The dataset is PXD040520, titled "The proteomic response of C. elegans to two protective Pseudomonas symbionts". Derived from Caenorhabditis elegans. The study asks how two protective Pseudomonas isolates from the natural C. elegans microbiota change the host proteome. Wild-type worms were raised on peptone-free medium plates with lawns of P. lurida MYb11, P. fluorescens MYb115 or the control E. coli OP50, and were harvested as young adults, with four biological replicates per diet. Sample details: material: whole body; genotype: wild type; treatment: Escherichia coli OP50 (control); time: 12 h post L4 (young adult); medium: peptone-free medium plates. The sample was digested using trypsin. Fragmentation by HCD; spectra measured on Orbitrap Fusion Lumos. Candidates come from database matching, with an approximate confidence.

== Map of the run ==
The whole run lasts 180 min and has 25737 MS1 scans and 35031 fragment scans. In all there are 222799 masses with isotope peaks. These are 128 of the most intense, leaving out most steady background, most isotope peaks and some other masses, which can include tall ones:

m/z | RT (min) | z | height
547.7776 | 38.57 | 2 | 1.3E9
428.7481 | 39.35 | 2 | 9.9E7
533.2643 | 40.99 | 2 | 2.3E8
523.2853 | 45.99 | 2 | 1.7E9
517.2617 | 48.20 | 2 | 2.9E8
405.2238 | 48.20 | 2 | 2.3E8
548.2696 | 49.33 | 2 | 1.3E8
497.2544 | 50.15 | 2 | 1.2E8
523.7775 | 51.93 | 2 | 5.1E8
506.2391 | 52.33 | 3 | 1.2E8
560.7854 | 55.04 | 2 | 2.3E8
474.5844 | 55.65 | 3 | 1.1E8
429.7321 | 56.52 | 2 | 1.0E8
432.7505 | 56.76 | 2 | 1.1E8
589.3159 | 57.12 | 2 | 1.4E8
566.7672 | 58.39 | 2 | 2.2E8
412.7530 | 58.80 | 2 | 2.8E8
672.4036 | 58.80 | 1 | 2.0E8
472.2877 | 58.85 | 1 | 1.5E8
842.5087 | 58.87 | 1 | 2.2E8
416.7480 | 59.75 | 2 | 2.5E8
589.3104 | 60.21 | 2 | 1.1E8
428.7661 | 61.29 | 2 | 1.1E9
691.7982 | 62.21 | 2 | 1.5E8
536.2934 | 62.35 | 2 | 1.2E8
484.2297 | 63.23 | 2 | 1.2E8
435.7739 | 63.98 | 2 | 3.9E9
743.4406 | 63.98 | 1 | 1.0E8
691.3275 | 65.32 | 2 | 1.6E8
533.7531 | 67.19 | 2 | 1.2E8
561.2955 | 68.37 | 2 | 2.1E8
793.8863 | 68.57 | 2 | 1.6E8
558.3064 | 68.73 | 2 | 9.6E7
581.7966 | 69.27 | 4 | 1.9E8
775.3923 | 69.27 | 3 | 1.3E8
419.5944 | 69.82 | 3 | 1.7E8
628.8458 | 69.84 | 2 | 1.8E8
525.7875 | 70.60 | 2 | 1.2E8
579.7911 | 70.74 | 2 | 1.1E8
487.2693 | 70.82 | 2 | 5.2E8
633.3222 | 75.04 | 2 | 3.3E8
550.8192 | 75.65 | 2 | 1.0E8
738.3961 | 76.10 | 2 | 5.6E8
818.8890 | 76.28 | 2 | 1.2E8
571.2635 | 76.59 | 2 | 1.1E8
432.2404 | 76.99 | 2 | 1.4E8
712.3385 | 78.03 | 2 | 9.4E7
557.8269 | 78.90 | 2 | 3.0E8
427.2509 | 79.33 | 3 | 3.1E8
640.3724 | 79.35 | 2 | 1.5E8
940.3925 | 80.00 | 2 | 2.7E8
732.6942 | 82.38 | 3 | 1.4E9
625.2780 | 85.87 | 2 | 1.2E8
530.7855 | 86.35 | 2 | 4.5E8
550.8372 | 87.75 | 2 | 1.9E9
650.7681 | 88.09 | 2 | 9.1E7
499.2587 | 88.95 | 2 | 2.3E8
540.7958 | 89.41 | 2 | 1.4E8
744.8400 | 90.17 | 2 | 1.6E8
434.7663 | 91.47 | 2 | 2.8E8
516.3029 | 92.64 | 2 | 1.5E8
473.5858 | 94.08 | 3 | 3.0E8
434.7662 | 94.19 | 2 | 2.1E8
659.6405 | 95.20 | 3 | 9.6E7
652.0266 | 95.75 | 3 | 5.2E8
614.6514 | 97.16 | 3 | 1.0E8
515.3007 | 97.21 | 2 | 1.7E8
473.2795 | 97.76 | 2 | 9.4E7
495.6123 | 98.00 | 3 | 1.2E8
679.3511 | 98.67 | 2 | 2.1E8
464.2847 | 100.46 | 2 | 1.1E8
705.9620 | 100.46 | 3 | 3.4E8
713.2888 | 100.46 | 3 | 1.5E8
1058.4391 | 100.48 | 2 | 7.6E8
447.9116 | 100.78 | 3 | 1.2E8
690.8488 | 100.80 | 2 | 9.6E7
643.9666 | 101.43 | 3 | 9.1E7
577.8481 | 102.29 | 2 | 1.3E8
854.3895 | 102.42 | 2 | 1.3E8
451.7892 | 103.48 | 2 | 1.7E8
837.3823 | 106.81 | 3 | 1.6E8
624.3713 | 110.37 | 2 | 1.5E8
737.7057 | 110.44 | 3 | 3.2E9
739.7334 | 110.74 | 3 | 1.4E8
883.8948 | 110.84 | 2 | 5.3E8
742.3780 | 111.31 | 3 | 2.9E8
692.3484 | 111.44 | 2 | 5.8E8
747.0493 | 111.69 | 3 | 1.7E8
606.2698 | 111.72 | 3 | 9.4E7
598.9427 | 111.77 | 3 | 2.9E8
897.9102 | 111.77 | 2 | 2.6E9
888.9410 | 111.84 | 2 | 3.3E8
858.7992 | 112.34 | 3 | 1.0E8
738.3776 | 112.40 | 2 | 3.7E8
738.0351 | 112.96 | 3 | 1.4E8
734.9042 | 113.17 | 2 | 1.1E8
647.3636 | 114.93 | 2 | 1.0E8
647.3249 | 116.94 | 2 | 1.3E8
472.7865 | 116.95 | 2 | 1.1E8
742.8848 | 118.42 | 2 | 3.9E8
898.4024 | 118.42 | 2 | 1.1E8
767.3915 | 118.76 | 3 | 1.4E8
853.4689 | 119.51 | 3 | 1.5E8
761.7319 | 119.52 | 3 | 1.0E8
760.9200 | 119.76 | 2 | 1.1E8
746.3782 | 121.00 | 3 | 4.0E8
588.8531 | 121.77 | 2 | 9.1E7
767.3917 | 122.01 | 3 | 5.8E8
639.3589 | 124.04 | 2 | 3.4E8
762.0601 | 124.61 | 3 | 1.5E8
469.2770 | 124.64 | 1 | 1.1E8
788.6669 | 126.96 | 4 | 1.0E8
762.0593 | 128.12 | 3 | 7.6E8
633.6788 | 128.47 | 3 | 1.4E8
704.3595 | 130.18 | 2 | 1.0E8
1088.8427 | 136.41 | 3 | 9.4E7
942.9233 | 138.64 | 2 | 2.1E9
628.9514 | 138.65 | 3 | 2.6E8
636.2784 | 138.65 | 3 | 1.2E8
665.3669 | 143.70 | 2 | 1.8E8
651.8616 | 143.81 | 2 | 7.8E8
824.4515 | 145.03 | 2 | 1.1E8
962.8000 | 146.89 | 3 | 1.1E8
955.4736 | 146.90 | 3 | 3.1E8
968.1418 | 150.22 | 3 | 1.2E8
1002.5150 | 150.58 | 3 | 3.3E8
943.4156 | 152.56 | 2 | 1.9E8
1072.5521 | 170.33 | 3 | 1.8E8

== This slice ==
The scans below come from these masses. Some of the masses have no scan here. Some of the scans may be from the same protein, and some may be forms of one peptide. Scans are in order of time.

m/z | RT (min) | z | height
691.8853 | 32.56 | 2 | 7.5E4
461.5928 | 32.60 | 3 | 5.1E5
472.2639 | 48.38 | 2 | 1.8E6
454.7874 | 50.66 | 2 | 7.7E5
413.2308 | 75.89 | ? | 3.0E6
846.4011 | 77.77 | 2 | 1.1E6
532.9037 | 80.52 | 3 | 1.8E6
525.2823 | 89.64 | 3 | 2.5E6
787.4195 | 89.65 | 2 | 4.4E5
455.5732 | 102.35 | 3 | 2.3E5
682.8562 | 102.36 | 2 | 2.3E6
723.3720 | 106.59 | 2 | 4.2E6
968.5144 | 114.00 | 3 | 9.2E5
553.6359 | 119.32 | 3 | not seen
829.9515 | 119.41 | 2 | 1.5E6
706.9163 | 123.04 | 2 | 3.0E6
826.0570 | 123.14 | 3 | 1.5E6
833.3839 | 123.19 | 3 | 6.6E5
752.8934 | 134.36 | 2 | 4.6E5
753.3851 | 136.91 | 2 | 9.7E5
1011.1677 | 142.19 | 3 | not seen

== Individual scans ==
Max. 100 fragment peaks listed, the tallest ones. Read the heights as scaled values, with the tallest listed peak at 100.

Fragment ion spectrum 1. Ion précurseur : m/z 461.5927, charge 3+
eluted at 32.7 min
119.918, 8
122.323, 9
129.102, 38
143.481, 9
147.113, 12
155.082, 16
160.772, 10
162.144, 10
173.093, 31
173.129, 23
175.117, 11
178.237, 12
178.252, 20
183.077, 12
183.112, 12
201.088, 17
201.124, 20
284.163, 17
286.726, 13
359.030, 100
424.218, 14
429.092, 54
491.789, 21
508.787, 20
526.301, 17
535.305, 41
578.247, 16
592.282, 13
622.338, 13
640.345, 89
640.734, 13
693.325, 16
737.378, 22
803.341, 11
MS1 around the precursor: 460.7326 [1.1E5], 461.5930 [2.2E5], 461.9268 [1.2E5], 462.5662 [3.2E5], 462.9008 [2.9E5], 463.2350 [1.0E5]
Peptide matches:
1. EALSTLKPHTSAK 90%
Peak annotations: {"y1+": 147.113, "y6+": 640.345, "y9++": 491.789, "y10++": 535.305, "b2+": 201.088, "y1-H2O+": 129.102, "y2-NH3+": 201.124, "y6-H2O+": 622.338, "y10-H2O++": 526.301, "b2-H2O+": 183.077, "a2+": 173.093}

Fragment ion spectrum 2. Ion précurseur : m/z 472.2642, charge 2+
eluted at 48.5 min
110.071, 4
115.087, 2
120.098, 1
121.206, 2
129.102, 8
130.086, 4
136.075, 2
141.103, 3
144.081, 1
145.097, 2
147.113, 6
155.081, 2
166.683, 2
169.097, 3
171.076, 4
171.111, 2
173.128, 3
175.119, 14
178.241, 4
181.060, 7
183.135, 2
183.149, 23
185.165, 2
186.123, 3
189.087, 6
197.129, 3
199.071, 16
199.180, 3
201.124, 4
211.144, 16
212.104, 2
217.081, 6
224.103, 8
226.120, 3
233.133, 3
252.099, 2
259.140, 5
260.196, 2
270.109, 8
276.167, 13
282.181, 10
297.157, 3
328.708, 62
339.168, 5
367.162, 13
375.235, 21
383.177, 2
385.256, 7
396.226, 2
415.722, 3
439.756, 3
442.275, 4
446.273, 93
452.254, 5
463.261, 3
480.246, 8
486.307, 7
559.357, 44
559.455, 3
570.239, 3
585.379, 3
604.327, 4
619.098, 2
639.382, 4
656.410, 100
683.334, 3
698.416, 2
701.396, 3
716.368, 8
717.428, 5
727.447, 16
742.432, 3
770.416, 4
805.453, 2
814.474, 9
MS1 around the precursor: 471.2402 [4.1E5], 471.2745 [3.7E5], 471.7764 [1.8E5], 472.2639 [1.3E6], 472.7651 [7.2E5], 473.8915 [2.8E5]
Peptide matches:
1. ESAPLAVTR 99%
Peak annotations: {"y1+": 175.119, "y2+": 276.167, "y3+": 375.235, "y4+": 446.273, "y5+": 559.357, "y6+": 656.410, "y6++": 328.708, "y7+": 727.447, "y8+": 814.474, "b2+": 217.081, "y2-NH3+": 259.140, "y6-NH3+": 639.382, "b2-H2O+": 199.071, "b3-H2O+": 270.109, "b4-H2O+": 367.162, "b5-H2O+": 480.246, "a2+": 189.087, "prec-H2O++": 463.261, "internal-AP-CO": 141.103, "internal-AP": 169.097, "internal-AV": 171.111, "internal-VT-CO": 173.128, "internal-PL-CO": 183.149, "internal-VT": 201.124, "internal-PL": 211.144, "internal-APL": 282.181}

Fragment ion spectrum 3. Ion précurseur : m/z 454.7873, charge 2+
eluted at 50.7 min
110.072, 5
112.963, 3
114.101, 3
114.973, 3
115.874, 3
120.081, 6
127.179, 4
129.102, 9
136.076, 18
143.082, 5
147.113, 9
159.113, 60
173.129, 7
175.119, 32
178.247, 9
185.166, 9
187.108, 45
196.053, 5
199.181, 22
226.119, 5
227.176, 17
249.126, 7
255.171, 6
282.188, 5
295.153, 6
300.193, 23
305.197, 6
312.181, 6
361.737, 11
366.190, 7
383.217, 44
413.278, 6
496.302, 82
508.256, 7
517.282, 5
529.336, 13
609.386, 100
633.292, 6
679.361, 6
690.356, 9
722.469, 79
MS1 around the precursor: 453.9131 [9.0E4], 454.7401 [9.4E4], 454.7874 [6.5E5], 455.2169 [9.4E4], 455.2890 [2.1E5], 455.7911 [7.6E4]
Peptide matches:
1. SVILIAHR 99%
Peak annotations: {"y1+": 175.119, "y2+": 312.181, "y3+": 383.217, "y4+": 496.302, "y5+": 609.386, "y5++": 305.197, "y6+": 722.469, "y6++": 361.737, "b2+": 187.108, "b3+": 300.193, "b4+": 413.278, "y2-NH3+": 295.153, "y3-NH3+": 366.190, "a2+": 159.113, "internal-IL-CO": 199.181, "internal-IL": 227.176, "imm H": 110.072}

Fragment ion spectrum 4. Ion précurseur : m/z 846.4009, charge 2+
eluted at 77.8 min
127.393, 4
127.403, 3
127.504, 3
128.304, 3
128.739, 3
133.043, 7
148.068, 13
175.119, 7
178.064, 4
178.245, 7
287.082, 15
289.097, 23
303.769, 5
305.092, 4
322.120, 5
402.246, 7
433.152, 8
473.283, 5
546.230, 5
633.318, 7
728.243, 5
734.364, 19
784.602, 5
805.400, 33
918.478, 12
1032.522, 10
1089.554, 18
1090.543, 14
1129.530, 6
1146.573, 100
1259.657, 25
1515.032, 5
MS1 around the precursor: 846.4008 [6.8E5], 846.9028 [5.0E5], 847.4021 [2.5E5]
Peptide matches:
1. GSC[Carbamidomethyl]QIGGNIATC[Carbamidomethyl]AGGIR 99%
Peak annotations: {"y1+": 175.119, "y4+": 402.246, "y5+": 473.283, "y6+": 633.318, "y7+": 734.364, "y8+": 805.400, "y9+": 918.478, "y10+": 1032.522, "y11+": 1089.554, "y12+": 1146.573, "y13+": 1259.657, "b3+": 305.092, "b4+": 433.152, "b5+": 546.230, "y12-NH3+": 1129.530, "b3-H2O+": 287.082, "internal-C[Carbamidomethyl]Q": 289.097, "imm C(cam)": 133.043}

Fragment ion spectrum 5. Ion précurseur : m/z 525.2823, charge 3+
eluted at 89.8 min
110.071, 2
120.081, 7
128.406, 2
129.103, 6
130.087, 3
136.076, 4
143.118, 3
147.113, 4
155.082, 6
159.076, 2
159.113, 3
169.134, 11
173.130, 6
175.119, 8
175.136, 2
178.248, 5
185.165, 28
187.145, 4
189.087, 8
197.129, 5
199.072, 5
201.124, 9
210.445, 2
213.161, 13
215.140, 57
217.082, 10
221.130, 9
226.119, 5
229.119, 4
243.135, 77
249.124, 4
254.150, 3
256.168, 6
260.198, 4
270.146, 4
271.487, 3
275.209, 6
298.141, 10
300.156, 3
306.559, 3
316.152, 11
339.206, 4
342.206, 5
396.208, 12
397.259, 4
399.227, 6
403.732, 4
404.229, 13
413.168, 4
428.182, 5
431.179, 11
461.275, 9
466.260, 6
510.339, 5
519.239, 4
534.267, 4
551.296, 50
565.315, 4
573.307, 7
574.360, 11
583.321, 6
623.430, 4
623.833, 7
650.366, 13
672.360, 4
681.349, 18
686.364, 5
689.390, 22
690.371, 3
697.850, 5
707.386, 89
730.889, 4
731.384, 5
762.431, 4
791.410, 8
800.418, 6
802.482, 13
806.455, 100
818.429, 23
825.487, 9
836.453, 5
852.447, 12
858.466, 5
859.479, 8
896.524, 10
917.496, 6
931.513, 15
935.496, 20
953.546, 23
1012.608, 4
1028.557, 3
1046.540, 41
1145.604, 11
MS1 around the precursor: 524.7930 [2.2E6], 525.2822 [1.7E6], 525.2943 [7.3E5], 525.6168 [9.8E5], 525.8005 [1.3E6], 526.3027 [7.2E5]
Peptide matches:
1. IVDTVDIEDIGEKK 99%
Peak annotations: {"y1+": 147.113, "y2+": 275.209, "y4+": 461.275, "y5+": 574.360, "y6+": 689.390, "y7+": 818.429, "y8+": 931.513, "y8++": 466.260, "y9+": 1046.540, "y10+": 1145.604, "y10++": 573.307, "y11++": 623.833, "y12++": 681.349, "b2+": 213.161, "y1-H2O+": 129.103, "y1-NH3+": 130.087, "y6-NH3+": 672.360, "y7-H2O+": 800.418, "a2+": 185.165, "internal-VDT-H2O": 298.141, "internal-IGE": 300.156, "internal-VDT": 316.152, "internal-DTVD": 431.179}
Probably co-isolated: LEVGVFTQR, 2+, precursor 524.79. Ions: y1+ 175.119, b2+ 243.135, b3+ 342.206, b4+ 399.227, y3+ 404.229, y4+ 551.296, y5+ 650.366, y6+ 707.386, y7+ 806.455, y8+ 935.496

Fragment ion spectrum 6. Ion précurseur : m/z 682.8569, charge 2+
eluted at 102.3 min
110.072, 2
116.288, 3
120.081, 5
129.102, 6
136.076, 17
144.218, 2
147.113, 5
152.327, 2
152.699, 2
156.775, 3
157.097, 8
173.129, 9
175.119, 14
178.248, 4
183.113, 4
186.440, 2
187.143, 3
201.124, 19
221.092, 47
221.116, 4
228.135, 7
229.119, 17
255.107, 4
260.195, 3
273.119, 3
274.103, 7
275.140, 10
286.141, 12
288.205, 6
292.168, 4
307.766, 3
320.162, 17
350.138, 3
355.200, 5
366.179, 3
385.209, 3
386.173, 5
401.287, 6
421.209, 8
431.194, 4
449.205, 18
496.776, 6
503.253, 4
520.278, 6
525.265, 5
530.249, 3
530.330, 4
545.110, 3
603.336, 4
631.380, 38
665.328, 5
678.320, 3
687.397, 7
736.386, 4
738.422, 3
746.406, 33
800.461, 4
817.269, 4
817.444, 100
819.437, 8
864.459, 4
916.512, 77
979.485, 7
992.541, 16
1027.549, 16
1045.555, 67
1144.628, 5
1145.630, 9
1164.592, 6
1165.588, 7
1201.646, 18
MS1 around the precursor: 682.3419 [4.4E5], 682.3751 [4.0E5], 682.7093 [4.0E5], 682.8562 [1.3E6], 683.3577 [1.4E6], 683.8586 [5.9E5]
Peptide matches:
1. YGVEVADTEIIR 99%
Peak annotations: {"y1+": 175.119, "y2+": 288.205, "y3+": 401.287, "y4+": 530.330, "y5+": 631.380, "y6+": 746.406, "y7+": 817.444, "y8+": 916.512, "y9+": 1045.555, "y10+": 1144.628, "y11+": 1201.646, "b2+": 221.092, "b3+": 320.162, "b4+": 449.205, "y9-H2O+": 1027.549, "b4-H2O+": 431.194, "a3+": 292.168, "a4+": 421.209, "internal-GV-CO": 129.102, "internal-GV": 157.097, "internal-VE-CO": 201.124, "internal-VE": 229.119, "internal-GVE": 286.141, "internal-GVEV": 385.209, "imm Y": 136.076}

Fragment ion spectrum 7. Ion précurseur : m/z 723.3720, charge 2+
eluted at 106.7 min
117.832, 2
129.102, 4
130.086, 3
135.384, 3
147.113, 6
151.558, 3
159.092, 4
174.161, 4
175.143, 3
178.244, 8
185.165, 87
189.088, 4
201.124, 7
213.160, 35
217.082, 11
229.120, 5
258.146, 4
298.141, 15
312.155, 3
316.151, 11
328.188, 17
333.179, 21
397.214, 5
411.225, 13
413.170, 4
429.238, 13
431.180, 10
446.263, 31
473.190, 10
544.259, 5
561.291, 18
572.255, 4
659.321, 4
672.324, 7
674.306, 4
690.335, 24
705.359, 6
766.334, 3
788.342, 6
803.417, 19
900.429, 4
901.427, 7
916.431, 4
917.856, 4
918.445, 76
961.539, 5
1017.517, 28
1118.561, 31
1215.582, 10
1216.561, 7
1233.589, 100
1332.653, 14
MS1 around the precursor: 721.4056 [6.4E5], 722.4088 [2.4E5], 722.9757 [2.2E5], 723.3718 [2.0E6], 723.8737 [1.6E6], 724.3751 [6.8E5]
Against scan 5, this peptide measures about 128.10 Da lighter. The peaks in common include that scan's b2+ and y1+. Shifted by that mass: scan 5's y4+ to 333.179 (y3+ here), y5+ to 446.263 (y4+ here), y6+ to 561.291 (y5+ here), y7+ to 690.335 (y6+ here), y8+ to 803.417 (y7+ here).
Peptide matches:
1. IVDTVDIEDIGEK 99%
Peak annotations: {"y1+": 147.113, "y3+": 333.179, "y4+": 446.263, "y5+": 561.291, "y6+": 690.335, "y7+": 803.417, "y8+": 918.445, "y9+": 1017.517, "y10+": 1118.561, "y11+": 1233.589, "y12+": 1332.653, "b2+": 213.160, "b3+": 328.188, "b4+": 429.238, "y1-H2O+": 129.102, "y1-NH3+": 130.086, "y2-H2O+": 258.146, "y3-NH3+": 316.151, "y5-NH3+": 544.259, "y6-H2O+": 672.324, "y8-H2O+": 900.429, "y8-NH3+": 901.427, "y11-H2O+": 1215.582, "y11-NH3+": 1216.561, "b4-H2O+": 411.225, "a2+": 185.165, "internal-DT-CO": 189.088, "internal-TV": 201.124, "internal-DT": 217.082, "internal-DI": 229.120, "internal-DTVD": 431.180, "internal-DIED": 473.190}

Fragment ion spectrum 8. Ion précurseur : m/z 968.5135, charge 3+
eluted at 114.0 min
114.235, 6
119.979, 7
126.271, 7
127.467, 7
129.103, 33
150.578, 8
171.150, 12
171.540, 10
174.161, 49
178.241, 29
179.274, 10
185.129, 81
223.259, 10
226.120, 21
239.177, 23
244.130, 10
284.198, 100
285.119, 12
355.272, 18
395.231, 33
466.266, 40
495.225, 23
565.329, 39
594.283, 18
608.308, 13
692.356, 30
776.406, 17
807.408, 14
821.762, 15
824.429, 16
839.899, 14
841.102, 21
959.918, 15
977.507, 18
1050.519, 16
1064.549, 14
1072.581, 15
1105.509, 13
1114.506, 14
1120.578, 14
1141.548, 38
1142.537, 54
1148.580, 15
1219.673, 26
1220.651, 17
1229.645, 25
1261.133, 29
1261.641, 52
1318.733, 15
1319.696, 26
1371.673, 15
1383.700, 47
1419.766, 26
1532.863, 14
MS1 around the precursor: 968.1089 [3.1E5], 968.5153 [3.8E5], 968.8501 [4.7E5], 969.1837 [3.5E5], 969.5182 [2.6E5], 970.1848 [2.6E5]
Peptide matches:
1. LAVVPQGGNTGLVGGSIPVHDEVVISM[Oxidation]NK 90%
Peak annotations: {"y4+": 495.225, "y5+": 608.308, "y9+": 1050.519, "y12+": 1383.700, "y12++": 692.356, "y23++": 1148.580, "y25++": 1261.133, "b2+": 185.129, "b3+": 284.198, "y1-H2O+": 129.103, "y2-NH3+": 244.130, "y12-CH4SO+": 1319.696, "b11-NH3+": 977.507, "y25++ isotope": 1261.641}

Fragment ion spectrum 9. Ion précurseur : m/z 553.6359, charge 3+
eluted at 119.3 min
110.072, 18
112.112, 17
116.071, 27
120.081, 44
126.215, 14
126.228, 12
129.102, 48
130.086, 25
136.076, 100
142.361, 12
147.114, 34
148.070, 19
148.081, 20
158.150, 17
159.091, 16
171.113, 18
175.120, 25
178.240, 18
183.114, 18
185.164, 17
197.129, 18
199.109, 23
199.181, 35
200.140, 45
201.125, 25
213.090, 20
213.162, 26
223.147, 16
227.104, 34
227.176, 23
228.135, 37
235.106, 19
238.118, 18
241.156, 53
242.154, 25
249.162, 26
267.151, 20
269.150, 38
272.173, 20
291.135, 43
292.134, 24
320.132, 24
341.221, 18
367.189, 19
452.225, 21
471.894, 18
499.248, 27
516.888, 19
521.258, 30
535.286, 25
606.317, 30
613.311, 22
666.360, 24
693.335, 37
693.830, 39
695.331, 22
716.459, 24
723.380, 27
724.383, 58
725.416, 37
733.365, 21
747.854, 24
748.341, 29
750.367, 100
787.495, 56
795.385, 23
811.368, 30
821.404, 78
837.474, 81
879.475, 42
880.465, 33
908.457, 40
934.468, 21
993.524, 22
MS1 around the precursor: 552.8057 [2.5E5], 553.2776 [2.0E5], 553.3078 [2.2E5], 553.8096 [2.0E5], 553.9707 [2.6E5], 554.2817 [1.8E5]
Peptide matches:
1. NLIIDGVLAGSSAEATK 99%
Peak annotations: {"y1+": 147.114, "y6+": 606.317, "y7+": 693.335, "y8+": 750.367, "y9+": 821.404, "b2+": 228.135, "b3+": 341.221, "b7+": 725.416, "y1-H2O+": 129.102, "y1-NH3+": 130.086, "y2-NH3++": 116.071, "a2+": 200.140}

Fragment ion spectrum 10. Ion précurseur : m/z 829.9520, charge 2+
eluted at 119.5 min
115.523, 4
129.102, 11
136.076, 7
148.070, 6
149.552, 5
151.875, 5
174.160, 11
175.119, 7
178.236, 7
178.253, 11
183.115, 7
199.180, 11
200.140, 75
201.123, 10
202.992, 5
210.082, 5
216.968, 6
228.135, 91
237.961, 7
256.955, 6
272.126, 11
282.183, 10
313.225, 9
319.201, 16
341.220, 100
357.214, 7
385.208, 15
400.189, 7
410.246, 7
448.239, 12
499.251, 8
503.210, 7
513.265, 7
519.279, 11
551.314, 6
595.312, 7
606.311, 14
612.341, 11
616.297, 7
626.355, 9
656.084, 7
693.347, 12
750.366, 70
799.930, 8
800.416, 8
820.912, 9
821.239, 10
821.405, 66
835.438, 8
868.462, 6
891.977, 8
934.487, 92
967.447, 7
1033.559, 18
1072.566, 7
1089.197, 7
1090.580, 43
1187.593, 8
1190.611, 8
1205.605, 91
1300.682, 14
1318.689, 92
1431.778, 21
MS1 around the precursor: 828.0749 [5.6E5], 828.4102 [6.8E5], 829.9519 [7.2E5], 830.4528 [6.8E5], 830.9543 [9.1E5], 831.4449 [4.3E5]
The same neutral mass as scan 9, at another charge and at about the same time. Shared peaks include that scan's b2+, b3+, y6+, y7+, y8+ and y9+.
Peptide matches:
1. NLIIDGVLAGSSAEATK 99%
Peak annotations: {"y3+": 319.201, "y4+": 448.239, "y5+": 519.279, "y6+": 606.311, "y7+": 693.347, "y8+": 750.366, "y9+": 821.405, "y10+": 934.487, "y11+": 1033.559, "y12+": 1090.580, "y13+": 1205.605, "y14+": 1318.689, "y15+": 1431.778, "b2+": 228.135, "b3+": 341.220, "b6+": 626.355, "y1-H2O+": 129.102, "y12-H2O+": 1072.566, "y13-H2O+": 1187.593, "y14-H2O+": 1300.682, "a2+": 200.140, "a3+": 313.225, "internal-DGV": 272.126, "internal-IDGV": 385.208}

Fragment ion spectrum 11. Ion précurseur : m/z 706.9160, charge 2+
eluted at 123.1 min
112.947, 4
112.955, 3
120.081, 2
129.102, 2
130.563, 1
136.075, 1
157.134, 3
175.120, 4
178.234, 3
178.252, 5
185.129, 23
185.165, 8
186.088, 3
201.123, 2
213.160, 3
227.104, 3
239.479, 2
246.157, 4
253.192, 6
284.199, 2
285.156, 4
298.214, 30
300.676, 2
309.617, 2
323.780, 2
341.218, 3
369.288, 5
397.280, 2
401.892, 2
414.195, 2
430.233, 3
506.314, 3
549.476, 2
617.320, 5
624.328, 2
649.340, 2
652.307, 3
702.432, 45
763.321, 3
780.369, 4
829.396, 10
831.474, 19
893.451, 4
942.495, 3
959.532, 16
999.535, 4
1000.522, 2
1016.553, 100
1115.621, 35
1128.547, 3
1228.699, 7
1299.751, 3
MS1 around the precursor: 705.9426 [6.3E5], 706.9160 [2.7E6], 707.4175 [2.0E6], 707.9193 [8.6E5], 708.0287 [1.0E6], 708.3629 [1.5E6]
Peptide matches:
1. IALVGQEPVLFAR 99%
Peak annotations: {"y1+": 175.120, "y2+": 246.157, "y4+": 506.314, "y6+": 702.432, "y7+": 831.474, "y8+": 959.532, "y9+": 1016.553, "y10+": 1115.621, "y11+": 1228.699, "y12+": 1299.751, "b2+": 185.129, "b3+": 298.214, "b4+": 397.280, "y9-NH3+": 999.535, "a2+": 157.134, "a4+": 369.288, "internal-LV-CO": 185.165, "internal-GQ": 186.088, "internal-LV": 213.160, "internal-EP": 227.104, "internal-ALV": 284.199, "internal-VGQ": 285.156, "internal-ALVG": 341.218, "imm F": 120.081}

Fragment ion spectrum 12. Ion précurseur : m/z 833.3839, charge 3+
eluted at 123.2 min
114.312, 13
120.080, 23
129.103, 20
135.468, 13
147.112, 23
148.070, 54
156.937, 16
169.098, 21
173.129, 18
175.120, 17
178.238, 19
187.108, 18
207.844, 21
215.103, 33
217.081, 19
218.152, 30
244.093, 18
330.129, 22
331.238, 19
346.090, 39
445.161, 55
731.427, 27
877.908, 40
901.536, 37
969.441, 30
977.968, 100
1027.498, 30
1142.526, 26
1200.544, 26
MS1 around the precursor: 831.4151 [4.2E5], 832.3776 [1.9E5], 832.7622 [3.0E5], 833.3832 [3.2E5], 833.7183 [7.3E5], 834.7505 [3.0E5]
Peptide matches:
1. VDDDVSIDESEDQQGLSEAILAK with a sodium ion in place of a proton (+21.982 Da) (unlocalised) 40%
2. something else 60%
Peak annotations: {"y1+": 147.112, "y2+": 218.152, "y3+": 331.238, "y7+": 731.427, "y9+": 901.536, "y16++": 877.908, "y18++": 977.968, "y19++": 1027.498, "y21++": 1142.526, "b2+": 215.103, "b3+": 330.129, "b4+": 445.161, "y1-H2O+": 129.103, "y18-NH3++": 969.441, "a2+": 187.108, "internal-ES": 217.081, "internal-DQ": 244.093, "internal-DDD": 346.090}

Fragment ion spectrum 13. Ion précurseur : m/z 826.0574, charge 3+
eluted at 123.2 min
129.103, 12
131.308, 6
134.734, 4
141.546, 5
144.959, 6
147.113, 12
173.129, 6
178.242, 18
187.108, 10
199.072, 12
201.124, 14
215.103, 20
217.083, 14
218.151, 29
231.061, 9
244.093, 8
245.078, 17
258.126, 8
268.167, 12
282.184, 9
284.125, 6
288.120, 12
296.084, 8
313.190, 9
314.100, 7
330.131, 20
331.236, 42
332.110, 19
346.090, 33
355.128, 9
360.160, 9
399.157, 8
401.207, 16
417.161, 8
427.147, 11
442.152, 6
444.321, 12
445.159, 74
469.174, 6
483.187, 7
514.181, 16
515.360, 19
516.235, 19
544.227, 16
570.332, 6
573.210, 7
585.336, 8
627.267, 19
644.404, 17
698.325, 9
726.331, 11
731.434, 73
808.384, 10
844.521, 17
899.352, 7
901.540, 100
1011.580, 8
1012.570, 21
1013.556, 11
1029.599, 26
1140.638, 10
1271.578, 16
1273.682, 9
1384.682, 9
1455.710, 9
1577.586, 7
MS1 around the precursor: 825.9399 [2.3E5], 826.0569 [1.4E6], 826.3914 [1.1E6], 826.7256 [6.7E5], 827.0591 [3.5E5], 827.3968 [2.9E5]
Peptide matches:
1. VDDDVSIDESEDQQGLSEAILAK 99%
Peak annotations: {"y1+": 147.113, "y2+": 218.151, "y3+": 331.236, "y4+": 444.321, "y5+": 515.360, "y6+": 644.404, "y7+": 731.434, "y8+": 844.521, "y9+": 901.540, "y10+": 1029.599, "b2+": 215.103, "b3+": 330.131, "b4+": 445.159, "b5+": 544.227, "y1-H2O+": 129.103, "y2-NH3+": 201.124, "y10-H2O+": 1011.580, "y10-NH3+": 1012.570, "y11-NH3+": 1140.638, "y11-H2O++": 570.332, "b4-H2O+": 427.147, "b7-H2O+": 726.331, "a2+": 187.108, "a4+": 417.161, "a5+": 516.235, "internal-ES-H2O": 199.072, "internal-ES": 217.083, "internal-DD": 231.061, "internal-DQ": 244.093, "internal-DE": 245.078, "internal-SEA": 288.120, "internal-DES-H2O": 314.100, "internal-DES": 332.110, "internal-DDD": 346.090, "internal-LSEA": 401.207}

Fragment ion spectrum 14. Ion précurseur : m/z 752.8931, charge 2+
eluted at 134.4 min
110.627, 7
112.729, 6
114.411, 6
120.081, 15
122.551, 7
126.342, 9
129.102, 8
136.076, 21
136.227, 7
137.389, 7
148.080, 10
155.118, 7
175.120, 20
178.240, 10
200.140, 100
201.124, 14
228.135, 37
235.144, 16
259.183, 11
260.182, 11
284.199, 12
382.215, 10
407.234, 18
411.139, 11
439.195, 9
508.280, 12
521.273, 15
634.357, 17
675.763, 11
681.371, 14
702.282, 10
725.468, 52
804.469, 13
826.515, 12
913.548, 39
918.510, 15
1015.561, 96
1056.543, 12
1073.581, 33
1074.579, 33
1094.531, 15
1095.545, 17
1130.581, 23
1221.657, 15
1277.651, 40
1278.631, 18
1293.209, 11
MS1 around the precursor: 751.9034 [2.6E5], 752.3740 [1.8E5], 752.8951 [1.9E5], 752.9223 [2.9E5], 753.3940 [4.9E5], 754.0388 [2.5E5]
Peptide matches:
1. NIFDPNGILNPYK 99%
Peak annotations: {"y3+": 407.234, "y4+": 521.273, "y5+": 634.357, "y7+": 804.469, "y8+": 918.510, "y9+": 1015.561, "y9++": 508.280, "y10+": 1130.581, "y11+": 1277.651, "b2+": 228.135, "y1-H2O+": 129.102, "a2+": 200.140, "internal-GIL": 284.199, "imm F": 120.081, "imm Y": 136.076}

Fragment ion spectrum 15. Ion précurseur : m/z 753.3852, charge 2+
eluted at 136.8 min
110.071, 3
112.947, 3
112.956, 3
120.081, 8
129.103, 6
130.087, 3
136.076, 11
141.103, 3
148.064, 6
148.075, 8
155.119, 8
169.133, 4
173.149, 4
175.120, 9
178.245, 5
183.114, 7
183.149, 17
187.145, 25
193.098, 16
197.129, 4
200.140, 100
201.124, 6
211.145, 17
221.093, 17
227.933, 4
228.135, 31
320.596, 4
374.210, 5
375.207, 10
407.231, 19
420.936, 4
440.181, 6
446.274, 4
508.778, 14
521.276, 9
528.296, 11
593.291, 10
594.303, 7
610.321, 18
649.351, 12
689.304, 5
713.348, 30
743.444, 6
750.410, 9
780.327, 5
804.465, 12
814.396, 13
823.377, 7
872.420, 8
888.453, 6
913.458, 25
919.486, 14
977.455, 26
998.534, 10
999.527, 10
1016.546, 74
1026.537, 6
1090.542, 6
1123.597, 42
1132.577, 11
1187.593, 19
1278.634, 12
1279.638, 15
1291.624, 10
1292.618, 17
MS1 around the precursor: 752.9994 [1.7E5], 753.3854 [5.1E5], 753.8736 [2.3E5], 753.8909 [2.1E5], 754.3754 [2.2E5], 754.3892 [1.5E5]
Relative to scan 14, this peptide measures about 0.98 Da heavier. Recurring here: that scan's b2+, y3+, y4+ and y7+. Moved by the same mass, divided by the ion's charge: that scan's y8+ to 919.486, y9+ to 1016.546, y9++ to 508.778, y11+ to 1278.634.
Peptide matches:
1. NIFDPN[Deamidated]GILNPYK 98%
Peak annotations: {"y3+": 407.231, "y4+": 521.276, "y7+": 804.465, "y8+": 919.486, "y9+": 1016.546, "y9++": 508.778, "y11+": 1278.634, "b2+": 228.135, "b3+": 375.207, "b8+": 872.420, "y1-H2O+": 129.103, "y1-NH3+": 130.087, "y9-NH3+": 999.527, "a2+": 200.140, "internal-PN[Deamidated]GILN": 610.321, "imm F": 120.081, "imm Y": 136.076, "y11+ isotope": 1279.638}

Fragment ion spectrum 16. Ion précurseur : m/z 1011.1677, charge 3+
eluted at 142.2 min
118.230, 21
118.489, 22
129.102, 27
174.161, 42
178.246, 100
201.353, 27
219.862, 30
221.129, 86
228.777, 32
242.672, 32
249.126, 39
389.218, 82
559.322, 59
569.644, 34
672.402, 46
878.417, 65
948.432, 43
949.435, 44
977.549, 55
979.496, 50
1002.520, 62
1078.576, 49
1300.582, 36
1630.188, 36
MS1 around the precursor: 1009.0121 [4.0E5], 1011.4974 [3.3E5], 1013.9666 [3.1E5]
Peptide matches:
1. TFANEEKQPINSLSFDMTGTFLGIGGQK picked at isotope +1 90%
Peak annotations: {"y4+": 389.218, "y6+": 559.322, "y7+": 672.402, "y10+": 977.549, "y11+": 1078.576, "b2+": 249.126, "b8+": 948.432, "y1-H2O+": 129.102, "a2+": 221.129, "b8+ isotope": 949.435}

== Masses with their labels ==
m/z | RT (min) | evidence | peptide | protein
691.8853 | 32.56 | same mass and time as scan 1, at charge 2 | EALSTLKPHTSAK | prp-19
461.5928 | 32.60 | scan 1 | EALSTLKPHTSAK | prp-19
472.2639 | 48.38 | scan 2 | ESAPLAVTR | dhgd-1
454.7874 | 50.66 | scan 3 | SVILIAHR | haf-4
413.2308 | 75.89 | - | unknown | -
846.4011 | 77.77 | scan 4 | GSC[Carbamidomethyl]QIGGNIATC[Carbamidomethyl]AGGIR | dhgd-1
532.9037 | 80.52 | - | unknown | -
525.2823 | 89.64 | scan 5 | IVDTVDIEDIGEKK | klp-17
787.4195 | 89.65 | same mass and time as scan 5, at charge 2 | IVDTVDIEDIGEKK | klp-17
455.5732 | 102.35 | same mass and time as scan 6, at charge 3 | YGVEVADTEIIR | haf-4
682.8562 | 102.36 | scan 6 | YGVEVADTEIIR | haf-4
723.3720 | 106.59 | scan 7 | IVDTVDIEDIGEK | klp-17
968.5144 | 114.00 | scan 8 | LAVVPQGGNTGLVGGSIPVHDEVVISM[Oxidation]NK | dhgd-1
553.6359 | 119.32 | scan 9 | NLIIDGVLAGSSAEATK | dhgd-1
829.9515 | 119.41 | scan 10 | NLIIDGVLAGSSAEATK | dhgd-1
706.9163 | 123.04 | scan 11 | IALVGQEPVLFAR | haf-4
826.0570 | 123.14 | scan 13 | VDDDVSIDESEDQQGLSEAILAK | prp-19
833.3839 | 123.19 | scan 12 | VDDDVSIDESEDQQGLSEAILAK plus a sodium ion in place of a proton (+21.982 Da), site not determined (only a guess) | prp-19, if the peptide is right
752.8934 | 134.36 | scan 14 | NIFDPNGILNPYK | dhgd-1
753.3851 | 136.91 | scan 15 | NIFDPN[Deamidated]GILNPYK | dhgd-1
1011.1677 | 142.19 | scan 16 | TFANEEKQPINSLSFDMTGTFLGIGGQK picked at isotope +1 | prp-19

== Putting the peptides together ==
- Scans 1, 13 and 16: 3 peptides of Pre-mRNA-processing factor 19 (prp-19, Q10051). These scans cover residues 130-165 and 417-444 of its 492 residues. Scan 12 may belong here too.
- Scans 2, 4, 8, 9, 10, 14 and 15: 5 peptides of D-2-hydroxyglutarate dehydrogenase, mitochondrial (dhgd-1, G5EE46). These scans cover residues 91-119, 163-179, 335-351, 357-365 and 473-485 of its 487 residues.
- Scans 3, 6 and 11: 3 peptides of ABC-type antigen peptide transporter (haf-4, Q9TZD9). These scans cover residues 576-588, 596-607 and 686-693 of its 787 residues.
- Scans 5 and 7: 2 peptides of Kinesin like protein (klp-17, Q9NL51). These scans cover residues 82-95 of its 605 residues.